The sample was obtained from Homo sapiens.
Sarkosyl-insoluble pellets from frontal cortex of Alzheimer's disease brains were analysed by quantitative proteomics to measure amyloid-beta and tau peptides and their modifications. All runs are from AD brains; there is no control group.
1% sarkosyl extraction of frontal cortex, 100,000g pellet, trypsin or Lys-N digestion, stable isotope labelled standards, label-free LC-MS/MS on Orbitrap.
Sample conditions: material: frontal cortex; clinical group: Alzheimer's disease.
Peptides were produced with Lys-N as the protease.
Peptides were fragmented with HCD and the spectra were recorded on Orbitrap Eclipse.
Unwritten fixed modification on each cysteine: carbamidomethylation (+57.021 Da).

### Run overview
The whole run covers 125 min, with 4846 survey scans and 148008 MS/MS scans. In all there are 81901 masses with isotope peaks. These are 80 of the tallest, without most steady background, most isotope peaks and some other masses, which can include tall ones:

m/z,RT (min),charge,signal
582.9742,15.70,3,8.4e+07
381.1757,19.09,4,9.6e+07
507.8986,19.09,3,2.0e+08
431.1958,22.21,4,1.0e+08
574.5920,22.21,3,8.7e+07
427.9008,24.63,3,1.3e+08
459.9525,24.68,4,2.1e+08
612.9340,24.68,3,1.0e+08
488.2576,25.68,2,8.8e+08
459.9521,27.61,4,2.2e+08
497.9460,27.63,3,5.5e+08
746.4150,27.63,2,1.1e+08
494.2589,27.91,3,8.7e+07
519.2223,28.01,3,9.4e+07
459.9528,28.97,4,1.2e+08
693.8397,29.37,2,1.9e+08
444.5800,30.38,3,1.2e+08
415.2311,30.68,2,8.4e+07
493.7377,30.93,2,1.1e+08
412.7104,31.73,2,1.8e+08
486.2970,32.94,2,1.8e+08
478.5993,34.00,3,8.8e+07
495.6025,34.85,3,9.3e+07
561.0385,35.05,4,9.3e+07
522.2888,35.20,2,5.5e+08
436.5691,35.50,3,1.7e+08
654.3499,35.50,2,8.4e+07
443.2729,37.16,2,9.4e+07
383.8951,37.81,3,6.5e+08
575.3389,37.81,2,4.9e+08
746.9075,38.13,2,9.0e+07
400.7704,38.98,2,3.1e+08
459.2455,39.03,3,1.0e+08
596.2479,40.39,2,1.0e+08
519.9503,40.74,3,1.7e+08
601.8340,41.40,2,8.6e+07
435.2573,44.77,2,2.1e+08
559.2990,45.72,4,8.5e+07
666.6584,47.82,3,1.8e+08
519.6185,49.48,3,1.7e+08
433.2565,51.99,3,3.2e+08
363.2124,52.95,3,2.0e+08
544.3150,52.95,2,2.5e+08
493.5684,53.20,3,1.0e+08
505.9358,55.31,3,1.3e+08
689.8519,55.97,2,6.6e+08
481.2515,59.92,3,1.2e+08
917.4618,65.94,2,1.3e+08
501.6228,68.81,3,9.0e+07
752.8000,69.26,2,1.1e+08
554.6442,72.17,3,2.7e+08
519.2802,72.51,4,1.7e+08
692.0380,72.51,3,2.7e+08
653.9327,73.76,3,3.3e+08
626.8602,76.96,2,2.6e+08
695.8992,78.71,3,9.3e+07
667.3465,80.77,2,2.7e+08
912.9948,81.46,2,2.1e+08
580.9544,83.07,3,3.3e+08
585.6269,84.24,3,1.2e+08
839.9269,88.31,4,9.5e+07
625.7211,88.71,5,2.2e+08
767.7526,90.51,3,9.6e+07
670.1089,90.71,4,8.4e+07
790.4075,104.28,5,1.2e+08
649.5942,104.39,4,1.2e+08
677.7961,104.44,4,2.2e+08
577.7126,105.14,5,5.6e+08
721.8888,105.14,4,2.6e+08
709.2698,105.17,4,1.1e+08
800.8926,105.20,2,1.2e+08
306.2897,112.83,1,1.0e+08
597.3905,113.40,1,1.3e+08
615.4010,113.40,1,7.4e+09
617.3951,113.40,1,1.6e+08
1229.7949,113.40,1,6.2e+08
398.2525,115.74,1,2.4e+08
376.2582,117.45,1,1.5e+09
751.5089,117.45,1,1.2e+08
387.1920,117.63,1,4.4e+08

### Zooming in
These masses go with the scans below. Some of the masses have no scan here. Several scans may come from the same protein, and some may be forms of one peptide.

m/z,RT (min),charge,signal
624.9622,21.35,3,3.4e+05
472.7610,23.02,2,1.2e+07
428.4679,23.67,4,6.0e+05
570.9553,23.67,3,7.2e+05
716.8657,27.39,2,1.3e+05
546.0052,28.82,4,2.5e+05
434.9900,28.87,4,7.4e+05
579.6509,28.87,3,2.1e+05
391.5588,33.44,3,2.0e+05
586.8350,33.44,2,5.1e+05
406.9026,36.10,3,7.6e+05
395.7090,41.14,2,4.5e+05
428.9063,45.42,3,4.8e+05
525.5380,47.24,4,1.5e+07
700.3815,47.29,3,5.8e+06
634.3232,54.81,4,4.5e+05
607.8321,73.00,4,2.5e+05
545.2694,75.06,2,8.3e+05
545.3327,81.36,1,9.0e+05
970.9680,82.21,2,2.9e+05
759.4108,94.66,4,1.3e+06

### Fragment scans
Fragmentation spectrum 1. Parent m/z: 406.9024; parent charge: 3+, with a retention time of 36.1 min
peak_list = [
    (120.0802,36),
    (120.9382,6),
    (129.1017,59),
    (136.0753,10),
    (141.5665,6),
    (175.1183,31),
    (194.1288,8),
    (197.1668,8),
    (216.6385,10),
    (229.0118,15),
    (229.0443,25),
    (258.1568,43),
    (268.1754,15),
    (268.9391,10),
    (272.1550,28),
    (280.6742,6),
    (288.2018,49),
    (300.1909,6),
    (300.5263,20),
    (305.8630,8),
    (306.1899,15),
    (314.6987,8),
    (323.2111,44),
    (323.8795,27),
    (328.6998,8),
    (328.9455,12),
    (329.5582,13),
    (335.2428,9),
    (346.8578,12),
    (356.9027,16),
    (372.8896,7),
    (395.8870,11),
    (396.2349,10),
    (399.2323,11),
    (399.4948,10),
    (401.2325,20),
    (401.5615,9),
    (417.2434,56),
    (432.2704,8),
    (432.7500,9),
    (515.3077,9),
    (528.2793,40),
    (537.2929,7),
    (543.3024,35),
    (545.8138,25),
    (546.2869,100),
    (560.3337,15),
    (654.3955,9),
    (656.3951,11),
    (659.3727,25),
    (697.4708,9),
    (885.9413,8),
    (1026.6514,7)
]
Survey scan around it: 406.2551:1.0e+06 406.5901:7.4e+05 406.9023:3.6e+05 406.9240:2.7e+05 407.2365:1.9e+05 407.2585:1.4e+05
Best hit: KRFQLEELR
Assignment confidence: 0.99
Fragment annotation:
175.1183 y1 +R
288.2018 y2 +L
417.2434 y3 +E
546.2869 y4 +E
659.3727 y5 +L
432.2704 b3 +KRF
216.6385 b3^2
560.3337 b4 +Q
399.2323 y3-H2O
528.2793 y4-H2O
537.2929 y8-NH3^2
268.1754 b2-NH3
543.3024 b4-NH3
272.1550 b4-NH3^2
656.3951 b5-NH3
328.6998 b5-NH3^2
401.2325 precursor-NH3^3
120.0802 immonium F

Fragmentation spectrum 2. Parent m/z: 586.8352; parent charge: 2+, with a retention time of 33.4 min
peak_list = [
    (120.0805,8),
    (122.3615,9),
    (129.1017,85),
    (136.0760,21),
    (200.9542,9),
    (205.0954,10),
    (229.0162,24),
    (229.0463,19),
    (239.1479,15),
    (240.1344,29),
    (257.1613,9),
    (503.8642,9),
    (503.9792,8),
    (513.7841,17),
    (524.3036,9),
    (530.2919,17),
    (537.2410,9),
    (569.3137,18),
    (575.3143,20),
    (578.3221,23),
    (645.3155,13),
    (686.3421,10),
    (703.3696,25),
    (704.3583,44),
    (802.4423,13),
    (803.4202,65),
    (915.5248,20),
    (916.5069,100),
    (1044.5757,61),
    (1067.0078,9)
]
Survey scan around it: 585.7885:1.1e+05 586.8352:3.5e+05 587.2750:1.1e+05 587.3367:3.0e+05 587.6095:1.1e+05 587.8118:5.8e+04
Best hit: KQLVEASERL
Assignment confidence: 0.99
Fragment annotation:
575.3143 y5
704.3583 y6 +E
803.4202 y7 +V
916.5069 y8 +L
1044.5757 y9 +Q
257.1613 b2 +KQ
686.3421 y6-H2O
513.7841 y9-H2O^2
239.1479 b2-H2O
240.1344 b2-NH3
578.3221 precursor-NH3^2

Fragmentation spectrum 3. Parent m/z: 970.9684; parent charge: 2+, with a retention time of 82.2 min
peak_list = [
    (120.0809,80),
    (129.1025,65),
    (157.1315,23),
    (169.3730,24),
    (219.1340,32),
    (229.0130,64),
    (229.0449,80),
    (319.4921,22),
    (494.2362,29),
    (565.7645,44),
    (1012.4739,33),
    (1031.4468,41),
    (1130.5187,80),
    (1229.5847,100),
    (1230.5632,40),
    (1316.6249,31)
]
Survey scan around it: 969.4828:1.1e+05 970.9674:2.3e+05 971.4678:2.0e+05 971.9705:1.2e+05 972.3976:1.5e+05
Best hit: KLCSESPDNVVSTTGFSI
Assignment confidence: 0.90
Fragment annotation:
219.1340 y2 +SI
1031.4468 b9
1130.5187 b10 +V
565.7645 b10^2
1229.5847 b11 +V
1316.6249 b12 +S
120.0809 immonium F

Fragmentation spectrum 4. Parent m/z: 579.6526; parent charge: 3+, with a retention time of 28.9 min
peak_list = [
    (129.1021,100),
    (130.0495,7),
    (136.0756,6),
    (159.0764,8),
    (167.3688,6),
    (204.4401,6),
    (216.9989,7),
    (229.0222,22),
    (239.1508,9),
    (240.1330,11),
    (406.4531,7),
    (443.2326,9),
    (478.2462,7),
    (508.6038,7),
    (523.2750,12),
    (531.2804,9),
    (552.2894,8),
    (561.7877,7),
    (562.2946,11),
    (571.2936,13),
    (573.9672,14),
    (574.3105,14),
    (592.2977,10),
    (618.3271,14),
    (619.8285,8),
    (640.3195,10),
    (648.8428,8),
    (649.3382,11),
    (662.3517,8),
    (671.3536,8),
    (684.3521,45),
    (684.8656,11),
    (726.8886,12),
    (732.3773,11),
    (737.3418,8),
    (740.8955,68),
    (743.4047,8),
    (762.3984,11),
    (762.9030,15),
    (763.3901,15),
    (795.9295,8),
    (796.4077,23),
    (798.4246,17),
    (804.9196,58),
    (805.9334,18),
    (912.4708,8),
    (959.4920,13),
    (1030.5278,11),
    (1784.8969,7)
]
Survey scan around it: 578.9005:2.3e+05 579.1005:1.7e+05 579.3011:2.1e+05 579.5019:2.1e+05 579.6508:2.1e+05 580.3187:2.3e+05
Best hit: KQIALHAELDRRASE
Assignment confidence: 0.90
Fragment annotation:
618.3271 y5
592.2977 y10^2
648.8428 y11^2 +L
684.3521 y12^2 +A
740.8955 y13^2 +I
804.9196 y14^2 +Q
130.0495 y1-H2O
640.3195 y11-NH3^2
732.3773 y13-NH3^2
795.9295 y14-H2O^2
796.4077 y14-NH3^2
239.1508 b2-H2O
240.1330 b2-NH3
743.4047 b13-NH3^2
573.9672 precursor-NH3^3
159.0764 int AS

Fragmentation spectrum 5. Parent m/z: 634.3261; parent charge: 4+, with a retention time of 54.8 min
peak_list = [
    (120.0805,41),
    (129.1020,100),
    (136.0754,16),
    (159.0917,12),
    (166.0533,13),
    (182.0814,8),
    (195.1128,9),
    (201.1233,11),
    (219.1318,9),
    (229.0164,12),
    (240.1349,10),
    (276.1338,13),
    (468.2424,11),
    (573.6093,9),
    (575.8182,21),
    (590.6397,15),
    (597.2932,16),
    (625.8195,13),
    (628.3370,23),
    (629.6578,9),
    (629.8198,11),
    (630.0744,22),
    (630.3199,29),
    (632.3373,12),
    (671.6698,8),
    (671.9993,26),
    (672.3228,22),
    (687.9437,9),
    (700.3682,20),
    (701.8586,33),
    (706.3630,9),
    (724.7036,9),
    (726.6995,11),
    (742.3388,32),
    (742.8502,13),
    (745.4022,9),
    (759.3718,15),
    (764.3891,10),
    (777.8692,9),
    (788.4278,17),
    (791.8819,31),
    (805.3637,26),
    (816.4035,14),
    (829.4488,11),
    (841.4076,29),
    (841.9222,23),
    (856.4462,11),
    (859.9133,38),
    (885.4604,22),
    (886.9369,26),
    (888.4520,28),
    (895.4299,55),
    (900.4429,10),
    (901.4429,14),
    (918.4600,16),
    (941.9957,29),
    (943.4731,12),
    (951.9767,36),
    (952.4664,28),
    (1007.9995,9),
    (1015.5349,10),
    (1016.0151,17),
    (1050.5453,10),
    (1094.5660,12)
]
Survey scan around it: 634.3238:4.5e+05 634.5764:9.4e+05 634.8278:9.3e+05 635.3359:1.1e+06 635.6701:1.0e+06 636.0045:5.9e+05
Best hit: KEVFQIASNDHDAAINRYSRLS
Assignment confidence: 0.90
Fragment annotation:
219.1318 y2 +LS
575.8182 y10^2
701.8586 y12^2 +HD
468.2424 y12^3
759.3718 y13^2 +D
816.4035 y14^2 +N
859.9133 y15^2 +S
573.6093 y15^3
895.4299 y16^2 +A
597.2932 y16^3
951.9767 y17^2 +I
1016.0151 y18^2 +Q
726.6995 y19^3 +F
632.3373 b5
201.1233 y2-H2O
943.4731 y17-NH3^2
240.1349 b2-H2O
629.8198 precursor-H2O^4
630.0744 precursor-NH3^4
120.0805 immonium F
136.0754 immonium Y
630.3199 precursor-NH3^4 13C

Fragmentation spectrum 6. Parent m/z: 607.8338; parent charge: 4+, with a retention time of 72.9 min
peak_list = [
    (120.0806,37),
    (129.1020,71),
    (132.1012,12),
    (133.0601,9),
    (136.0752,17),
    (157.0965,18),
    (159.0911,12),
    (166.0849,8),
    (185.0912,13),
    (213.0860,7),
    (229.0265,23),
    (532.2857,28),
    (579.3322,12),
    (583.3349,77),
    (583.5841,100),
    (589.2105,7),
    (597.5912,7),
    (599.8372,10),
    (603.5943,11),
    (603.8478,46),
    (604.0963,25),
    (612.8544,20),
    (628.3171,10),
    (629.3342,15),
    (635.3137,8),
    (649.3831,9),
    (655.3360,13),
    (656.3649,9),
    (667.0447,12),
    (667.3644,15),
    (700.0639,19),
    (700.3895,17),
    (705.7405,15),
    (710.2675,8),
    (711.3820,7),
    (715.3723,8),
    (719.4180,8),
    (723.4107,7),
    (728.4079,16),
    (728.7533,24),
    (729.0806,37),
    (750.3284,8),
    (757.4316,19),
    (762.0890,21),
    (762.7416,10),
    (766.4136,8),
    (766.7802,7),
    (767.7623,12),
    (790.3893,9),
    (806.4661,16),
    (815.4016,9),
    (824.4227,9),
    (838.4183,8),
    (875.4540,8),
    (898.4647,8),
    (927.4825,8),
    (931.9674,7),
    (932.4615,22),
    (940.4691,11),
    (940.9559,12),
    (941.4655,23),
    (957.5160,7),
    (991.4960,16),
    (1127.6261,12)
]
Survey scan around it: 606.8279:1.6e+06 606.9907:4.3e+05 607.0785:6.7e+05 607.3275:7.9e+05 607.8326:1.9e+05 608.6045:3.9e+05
Best hit: KQICVVM[Oxidation]LESPPKGVTIPYRP
Assignment confidence: 0.90
Fragment annotation:
532.2857 y4
612.8544 y11^2
656.3649 y12^2 +S
629.3342 b5
728.4079 b6 +V
875.4540 b7 +M[Oxidation]
603.8478 y11-H2O^2
120.0806 b2-H2O^2
711.3820 b6-NH3
136.0752 immonium Y

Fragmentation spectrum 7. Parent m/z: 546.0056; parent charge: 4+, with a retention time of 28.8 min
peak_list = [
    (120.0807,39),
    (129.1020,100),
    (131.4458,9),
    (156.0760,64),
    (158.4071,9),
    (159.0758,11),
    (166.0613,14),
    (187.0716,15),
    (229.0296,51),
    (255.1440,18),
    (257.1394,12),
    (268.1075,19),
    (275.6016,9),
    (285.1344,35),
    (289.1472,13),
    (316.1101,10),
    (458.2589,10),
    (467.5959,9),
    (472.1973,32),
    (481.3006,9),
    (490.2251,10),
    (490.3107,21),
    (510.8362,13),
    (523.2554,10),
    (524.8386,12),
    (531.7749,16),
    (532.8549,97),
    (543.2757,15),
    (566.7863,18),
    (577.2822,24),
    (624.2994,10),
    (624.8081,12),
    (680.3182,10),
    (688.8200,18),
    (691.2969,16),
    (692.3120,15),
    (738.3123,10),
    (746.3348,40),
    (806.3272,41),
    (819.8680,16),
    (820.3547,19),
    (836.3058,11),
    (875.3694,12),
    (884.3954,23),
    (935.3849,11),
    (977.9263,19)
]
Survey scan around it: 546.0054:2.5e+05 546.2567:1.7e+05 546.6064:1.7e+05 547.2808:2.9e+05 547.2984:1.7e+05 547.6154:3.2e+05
Best hit: KVGEEFDEDNRGLDNRKC
Assignment confidence: 0.90
Fragment annotation:
577.2822 y4
289.1472 y4^2
692.3120 y5 +D
566.7863 y9^2
624.2994 y10^2 +D
746.3348 y12^2 +DE
819.8680 y13^2 +F
884.3954 y14^2 +E
543.2757 b5
120.0807 immonium F

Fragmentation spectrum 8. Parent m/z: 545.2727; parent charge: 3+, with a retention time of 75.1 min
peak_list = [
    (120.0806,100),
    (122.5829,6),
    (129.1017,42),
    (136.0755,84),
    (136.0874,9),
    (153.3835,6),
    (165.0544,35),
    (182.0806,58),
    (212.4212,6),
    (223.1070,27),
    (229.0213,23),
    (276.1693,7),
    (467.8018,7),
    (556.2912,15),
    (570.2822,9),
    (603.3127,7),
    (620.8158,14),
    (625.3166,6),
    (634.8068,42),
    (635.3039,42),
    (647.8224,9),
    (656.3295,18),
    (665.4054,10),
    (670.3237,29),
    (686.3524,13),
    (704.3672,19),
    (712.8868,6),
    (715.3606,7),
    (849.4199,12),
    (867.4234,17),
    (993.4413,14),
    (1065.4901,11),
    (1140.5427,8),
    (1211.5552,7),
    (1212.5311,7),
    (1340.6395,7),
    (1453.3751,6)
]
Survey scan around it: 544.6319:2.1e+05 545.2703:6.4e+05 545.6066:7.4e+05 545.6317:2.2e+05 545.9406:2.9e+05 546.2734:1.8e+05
Best hit: KFACFERTVEALY
Assignment confidence: 0.90
Fragment annotation:
182.0806 y1 +Y
276.1693 b2 +KF
570.2822 b9^2
634.8068 b10^2 +E
670.3237 b11^2 +A
635.3039 y10-H2O^2
120.0806 immonium F
136.0755 immonium Y

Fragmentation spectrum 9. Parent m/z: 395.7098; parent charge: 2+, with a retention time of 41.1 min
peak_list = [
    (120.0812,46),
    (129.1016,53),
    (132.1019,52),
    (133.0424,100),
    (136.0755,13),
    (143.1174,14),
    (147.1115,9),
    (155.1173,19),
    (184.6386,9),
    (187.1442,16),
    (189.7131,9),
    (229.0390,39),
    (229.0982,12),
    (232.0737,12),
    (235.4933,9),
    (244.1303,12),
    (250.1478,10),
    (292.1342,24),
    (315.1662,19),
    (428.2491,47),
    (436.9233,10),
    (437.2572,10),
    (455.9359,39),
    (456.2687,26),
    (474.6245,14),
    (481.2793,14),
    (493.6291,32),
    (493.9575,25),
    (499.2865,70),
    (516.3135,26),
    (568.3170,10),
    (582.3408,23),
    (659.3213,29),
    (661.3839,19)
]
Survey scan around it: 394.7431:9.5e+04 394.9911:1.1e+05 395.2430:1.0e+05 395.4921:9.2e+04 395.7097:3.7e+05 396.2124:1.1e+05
Best hit: KAEVACI
Assignment confidence: 0.55
Fragment annotation:
132.1019 y1 +I
292.1342 y2 +C
428.2491 b4
499.2865 b5 +A
250.1478 b5^2
659.3213 b6 +C
481.2793 b5-H2O
133.0424 immonium C(cam)

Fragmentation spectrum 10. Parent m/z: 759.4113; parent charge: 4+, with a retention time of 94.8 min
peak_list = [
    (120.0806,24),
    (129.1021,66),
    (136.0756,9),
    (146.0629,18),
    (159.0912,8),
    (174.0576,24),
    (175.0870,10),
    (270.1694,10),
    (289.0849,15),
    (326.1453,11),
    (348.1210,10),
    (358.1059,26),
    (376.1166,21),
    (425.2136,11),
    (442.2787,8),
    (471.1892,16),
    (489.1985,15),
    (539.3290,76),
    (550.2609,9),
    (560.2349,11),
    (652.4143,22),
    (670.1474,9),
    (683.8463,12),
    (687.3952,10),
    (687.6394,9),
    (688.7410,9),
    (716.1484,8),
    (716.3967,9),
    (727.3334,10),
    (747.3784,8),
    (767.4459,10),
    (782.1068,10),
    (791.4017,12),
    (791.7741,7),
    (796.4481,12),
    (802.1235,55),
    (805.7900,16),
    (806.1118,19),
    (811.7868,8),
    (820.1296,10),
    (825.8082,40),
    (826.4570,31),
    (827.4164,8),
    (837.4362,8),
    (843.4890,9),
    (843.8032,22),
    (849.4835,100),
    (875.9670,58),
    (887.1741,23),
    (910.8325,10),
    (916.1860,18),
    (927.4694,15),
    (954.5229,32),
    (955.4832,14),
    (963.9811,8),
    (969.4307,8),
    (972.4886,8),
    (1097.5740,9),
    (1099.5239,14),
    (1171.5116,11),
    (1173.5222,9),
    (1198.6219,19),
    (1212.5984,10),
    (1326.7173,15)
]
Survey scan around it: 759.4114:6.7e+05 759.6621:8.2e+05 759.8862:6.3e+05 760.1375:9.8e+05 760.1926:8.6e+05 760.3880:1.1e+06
Best hit: [Acetyl]-MDSLAAPQDRLVEQLLSPRTQAQRRL
Assignment confidence: 0.90
Fragment annotation:
688.7410 y17^3
802.1235 y20^3 +PQD
825.8082 y21^3 +A
849.4835 y22^3 +A
887.1741 y23^3 +L
916.1860 y24^3 +S
687.3952 y24^4
954.5229 y25^3 +D
716.1484 y25^4
174.0576 b1 +[Acetyl]-M
289.0849 b2 +D
376.1166 b3 +S
489.1985 b4 +L
560.2349 b5 +A
955.4832 b17^2
358.1059 b3-H2O
471.1892 b4-H2O
146.0629 a1
348.1210 a3
716.3967 y25^4 13C

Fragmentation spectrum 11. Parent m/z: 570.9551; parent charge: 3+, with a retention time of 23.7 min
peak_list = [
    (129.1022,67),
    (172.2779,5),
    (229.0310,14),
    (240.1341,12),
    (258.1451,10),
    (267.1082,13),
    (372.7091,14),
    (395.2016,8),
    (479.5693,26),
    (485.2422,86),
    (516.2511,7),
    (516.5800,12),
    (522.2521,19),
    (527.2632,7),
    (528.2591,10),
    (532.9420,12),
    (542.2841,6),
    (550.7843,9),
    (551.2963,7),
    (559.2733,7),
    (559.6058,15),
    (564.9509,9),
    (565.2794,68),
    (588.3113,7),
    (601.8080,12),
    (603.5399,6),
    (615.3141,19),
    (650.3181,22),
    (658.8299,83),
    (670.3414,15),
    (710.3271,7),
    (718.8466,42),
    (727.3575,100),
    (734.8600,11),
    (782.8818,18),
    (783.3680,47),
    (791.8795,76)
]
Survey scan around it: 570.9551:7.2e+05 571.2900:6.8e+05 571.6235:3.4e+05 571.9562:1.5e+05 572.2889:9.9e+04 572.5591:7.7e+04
Best hit: KEHSELQDRLERGN
Assignment confidence: 0.99
Fragment annotation:
588.3113 y5
372.7091 y6^2 +R
550.7843 y9^2 +LQD
615.3141 y10^2 +E
658.8299 y11^2 +S
727.3575 y12^2 +H
791.8795 y13^2 +E
528.2591 y13^3
258.1451 b2 +KE
395.2016 b3 +H
485.2422 y8-H2O^2
542.2841 y9-NH3^2
650.3181 y11-NH3^2
718.8466 y12-NH3^2
782.8818 y13-H2O^2
783.3680 y13-NH3^2
240.1341 b2-H2O
564.9509 precursor-H2O^3
565.2794 precursor-NH3^3
267.1082 int EH

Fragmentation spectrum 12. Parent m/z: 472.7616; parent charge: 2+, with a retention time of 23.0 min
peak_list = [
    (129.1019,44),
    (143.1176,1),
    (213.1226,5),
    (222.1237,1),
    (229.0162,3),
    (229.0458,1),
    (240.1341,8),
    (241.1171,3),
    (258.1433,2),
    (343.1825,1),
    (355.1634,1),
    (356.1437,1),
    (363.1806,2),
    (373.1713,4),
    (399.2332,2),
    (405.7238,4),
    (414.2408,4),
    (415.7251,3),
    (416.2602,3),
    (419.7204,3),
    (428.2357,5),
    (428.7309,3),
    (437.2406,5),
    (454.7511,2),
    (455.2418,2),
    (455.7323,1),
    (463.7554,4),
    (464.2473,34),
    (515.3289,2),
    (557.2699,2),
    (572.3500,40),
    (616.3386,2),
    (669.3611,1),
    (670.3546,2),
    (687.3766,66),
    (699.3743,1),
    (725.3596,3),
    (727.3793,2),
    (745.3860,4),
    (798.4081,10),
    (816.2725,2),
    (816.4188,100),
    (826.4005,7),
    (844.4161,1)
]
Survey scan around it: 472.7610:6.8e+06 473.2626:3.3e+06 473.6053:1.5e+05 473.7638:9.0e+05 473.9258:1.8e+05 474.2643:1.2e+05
Best hit: KEDGVRGLA
Assignment confidence: 0.99
Fragment annotation:
416.2602 y4
515.3289 y5 +V
572.3500 y6 +G
687.3766 y7 +D
816.4188 y8 +E
258.1433 b2 +KE
373.1713 b3 +D
343.1825 b6^2 +GVR
428.2357 b8^2 +GL
399.2332 y4-NH3
669.3611 y7-H2O
670.3546 y7-NH3
798.4081 y8-H2O
240.1341 b2-H2O
241.1171 b2-NH3
355.1634 b3-H2O
356.1437 b3-NH3
725.3596 b7-NH3
363.1806 b7-NH3^2
419.7204 b8-NH3^2
463.7554 precursor-H2O^2
464.2473 precursor-NH3^2

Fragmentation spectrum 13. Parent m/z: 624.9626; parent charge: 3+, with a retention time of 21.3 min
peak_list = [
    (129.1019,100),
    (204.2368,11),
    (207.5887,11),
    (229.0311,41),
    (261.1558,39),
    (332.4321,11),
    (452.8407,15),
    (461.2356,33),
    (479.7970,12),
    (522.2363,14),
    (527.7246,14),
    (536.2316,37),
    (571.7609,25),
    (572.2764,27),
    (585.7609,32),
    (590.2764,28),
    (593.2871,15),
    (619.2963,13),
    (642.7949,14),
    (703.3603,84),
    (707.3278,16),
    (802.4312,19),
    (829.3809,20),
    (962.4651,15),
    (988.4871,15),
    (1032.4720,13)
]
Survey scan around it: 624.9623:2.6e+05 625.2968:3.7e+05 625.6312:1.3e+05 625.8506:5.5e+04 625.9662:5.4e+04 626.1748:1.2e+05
Best hit: KSHGKDEECVLEAENK
Assignment confidence: 0.90
Fragment annotation:
261.1558 y2 +NK
461.2356 y4 +AE
590.2764 y5 +E
703.3603 y6 +L
802.4312 y7 +V
962.4651 y8 +C
829.3809 y14^2
536.2316 b9^2
585.7609 b10^2 +V
129.1019 y1-H2O
572.2764 y5-H2O
527.7246 b9-NH3^2
619.2963 precursor-NH3^3

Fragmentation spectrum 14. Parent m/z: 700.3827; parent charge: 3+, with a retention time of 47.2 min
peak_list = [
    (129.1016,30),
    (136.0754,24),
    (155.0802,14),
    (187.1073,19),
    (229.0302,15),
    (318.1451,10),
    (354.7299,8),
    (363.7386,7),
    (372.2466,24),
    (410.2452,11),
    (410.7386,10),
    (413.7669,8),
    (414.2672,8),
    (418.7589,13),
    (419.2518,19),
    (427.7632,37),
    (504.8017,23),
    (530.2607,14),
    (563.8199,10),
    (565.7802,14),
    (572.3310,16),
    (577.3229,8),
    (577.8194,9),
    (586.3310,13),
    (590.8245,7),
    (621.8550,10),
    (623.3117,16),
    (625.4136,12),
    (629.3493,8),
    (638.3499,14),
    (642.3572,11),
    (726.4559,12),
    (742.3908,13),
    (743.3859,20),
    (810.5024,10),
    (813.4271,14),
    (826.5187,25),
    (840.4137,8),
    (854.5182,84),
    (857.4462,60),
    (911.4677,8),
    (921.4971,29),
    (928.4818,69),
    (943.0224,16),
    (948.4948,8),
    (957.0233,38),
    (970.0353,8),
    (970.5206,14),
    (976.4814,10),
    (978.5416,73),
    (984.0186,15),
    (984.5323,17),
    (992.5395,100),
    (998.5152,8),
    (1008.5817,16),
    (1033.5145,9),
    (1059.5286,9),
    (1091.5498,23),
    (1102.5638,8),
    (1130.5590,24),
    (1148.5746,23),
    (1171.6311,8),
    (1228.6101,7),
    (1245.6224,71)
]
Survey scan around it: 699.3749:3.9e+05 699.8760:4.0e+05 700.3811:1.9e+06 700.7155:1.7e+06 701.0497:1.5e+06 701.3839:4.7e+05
Best hit: KVRIQTQPGYANTLRDAAP
Assignment confidence: 0.99
Fragment annotation:
187.1073 y2 +AP
642.3572 y6
857.4462 y8 +NT
928.4818 y9 +A
1091.5498 y10 +Y
1148.5746 y11 +G
1245.6224 y12 +P
623.3117 y12^2
625.4136 b5
726.4559 b6 +T
363.7386 b6^2
854.5182 b7 +Q
427.7632 b7^2
1008.5817 b9 +PG
504.8017 b9^2
586.3310 b10^2 +Y
621.8550 b11^2 +A
921.4971 b16^2
957.0233 b17^2 +A
992.5395 b18^2 +A
840.4137 y8-NH3
911.4677 y9-NH3
1130.5590 y11-H2O
565.7802 y11-H2O^2
1228.6101 y12-NH3
354.7299 b6-H2O^2
418.7589 b7-H2O^2
419.2518 b7-NH3^2
577.3229 b10-H2O^2
577.8194 b10-NH3^2
948.4948 b17-NH3^2
984.0186 b18-NH3^2
826.5187 a7
155.0802 int PG
318.1451 int PGY
136.0754 immonium Y

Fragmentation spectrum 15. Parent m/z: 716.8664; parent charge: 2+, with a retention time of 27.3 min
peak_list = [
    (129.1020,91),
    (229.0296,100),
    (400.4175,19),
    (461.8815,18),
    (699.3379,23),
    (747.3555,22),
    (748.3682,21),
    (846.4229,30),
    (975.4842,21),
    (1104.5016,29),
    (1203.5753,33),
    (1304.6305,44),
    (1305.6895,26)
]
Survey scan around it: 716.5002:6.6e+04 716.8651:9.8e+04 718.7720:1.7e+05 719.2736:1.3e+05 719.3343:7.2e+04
Best hit: KTVEEVTVERNE
Assignment confidence: 0.99
Fragment annotation:
747.3555 y6
846.4229 y7 +V
1104.5016 y9 +EE
1203.5753 y10 +V
1304.6305 y11 +T

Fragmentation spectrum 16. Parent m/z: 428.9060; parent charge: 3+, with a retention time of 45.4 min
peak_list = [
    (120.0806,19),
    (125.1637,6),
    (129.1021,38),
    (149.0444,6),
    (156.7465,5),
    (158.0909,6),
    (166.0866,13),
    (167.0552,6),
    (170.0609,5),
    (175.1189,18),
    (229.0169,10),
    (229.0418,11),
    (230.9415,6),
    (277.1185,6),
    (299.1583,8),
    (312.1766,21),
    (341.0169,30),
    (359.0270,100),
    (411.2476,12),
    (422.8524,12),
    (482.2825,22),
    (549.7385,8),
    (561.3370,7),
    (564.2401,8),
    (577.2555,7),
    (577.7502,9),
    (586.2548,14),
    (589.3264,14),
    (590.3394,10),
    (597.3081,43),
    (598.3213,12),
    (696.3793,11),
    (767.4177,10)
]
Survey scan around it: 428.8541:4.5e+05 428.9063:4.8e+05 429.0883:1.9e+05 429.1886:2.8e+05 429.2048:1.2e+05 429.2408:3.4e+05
Best hit: KFELAVDAVHR
Assignment confidence: 0.99
Fragment annotation:
175.1189 y1 +R
312.1766 y2 +H
411.2476 y3 +V
482.2825 y4 +A
597.3081 y5 +D
299.1583 y5^2
696.3793 y6 +V
767.4177 y7 +A
589.3264 b5
158.0909 y1-NH3
561.3370 a5
120.0806 immonium F

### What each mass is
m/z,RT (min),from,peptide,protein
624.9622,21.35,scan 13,KSHGKDEECVLEAENK,BCAP29
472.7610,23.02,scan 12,KEDGVRGLA,SLC25A3
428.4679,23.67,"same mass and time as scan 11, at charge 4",KEHSELQDRLERGN,BCAP29
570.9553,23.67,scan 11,KEHSELQDRLERGN,BCAP29
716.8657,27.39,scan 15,KTVEEVTVERNE,TJP1
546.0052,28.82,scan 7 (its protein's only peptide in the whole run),KVGEEFDEDNRGLDNRKC,RBP7 (rests on one peptide)
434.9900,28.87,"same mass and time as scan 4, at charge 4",KQIALHAELDRRASE,APPL1
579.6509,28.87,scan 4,KQIALHAELDRRASE,APPL1
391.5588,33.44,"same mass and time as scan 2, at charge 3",KQLVEASERL,CDC42BPB
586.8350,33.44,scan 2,KQLVEASERL,CDC42BPB
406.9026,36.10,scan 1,KRFQLEELR,ATXN2L
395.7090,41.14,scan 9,KAEVACI (uncertain),-
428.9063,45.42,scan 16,KFELAVDAVHR,ATXN2L
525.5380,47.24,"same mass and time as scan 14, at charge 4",KVRIQTQPGYANTLRDAAP,SLC25A3
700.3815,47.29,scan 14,KVRIQTQPGYANTLRDAAP,SLC25A3
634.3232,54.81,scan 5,KEVFQIASNDHDAAINRYSRLS,APPL1
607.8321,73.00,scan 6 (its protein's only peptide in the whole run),KQICVVM[Oxidation]LESPPKGVTIPYRP,PCBP2 (or a close relative) (rests on one peptide)
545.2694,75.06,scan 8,KFACFERTVEALY,SLC25A3
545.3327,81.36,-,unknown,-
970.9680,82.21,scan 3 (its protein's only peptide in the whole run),KLCSESPDNVVSTTGFSI,ARL15 (rests on one peptide)
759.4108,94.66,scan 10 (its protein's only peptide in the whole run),[Acetyl]-MDSLAAPQDRLVEQLLSPRTQAQRRL,SEPTIN5 (rests on one peptide)

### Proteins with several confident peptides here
- Scans 1 and 16: 2 peptides of Ataxin-2-like protein (ATXN2L, Q8WWM7). These scans cover residues 155-165 and 538-546 of its 1075 residues.
- Scans 4 and 5: 2 peptides of DCC-interacting protein 13-alpha (APPL1, Q9UKG1). These scans cover residues 130-151 and 623-637 of its 709 residues.
- Scans 8, 12 and 14: 3 peptides of Solute carrier family 25 member 3 (SLC25A3, Q00325). These scans cover residues 112-120, 187-205 and 234-246 of its 362 residues.
- Scans 11 and 13: 2 peptides of B-cell receptor-associated protein 29 (BCAP29, Q9UHQ4). These scans cover residues 163-178 and 224-237 of its 241 residues.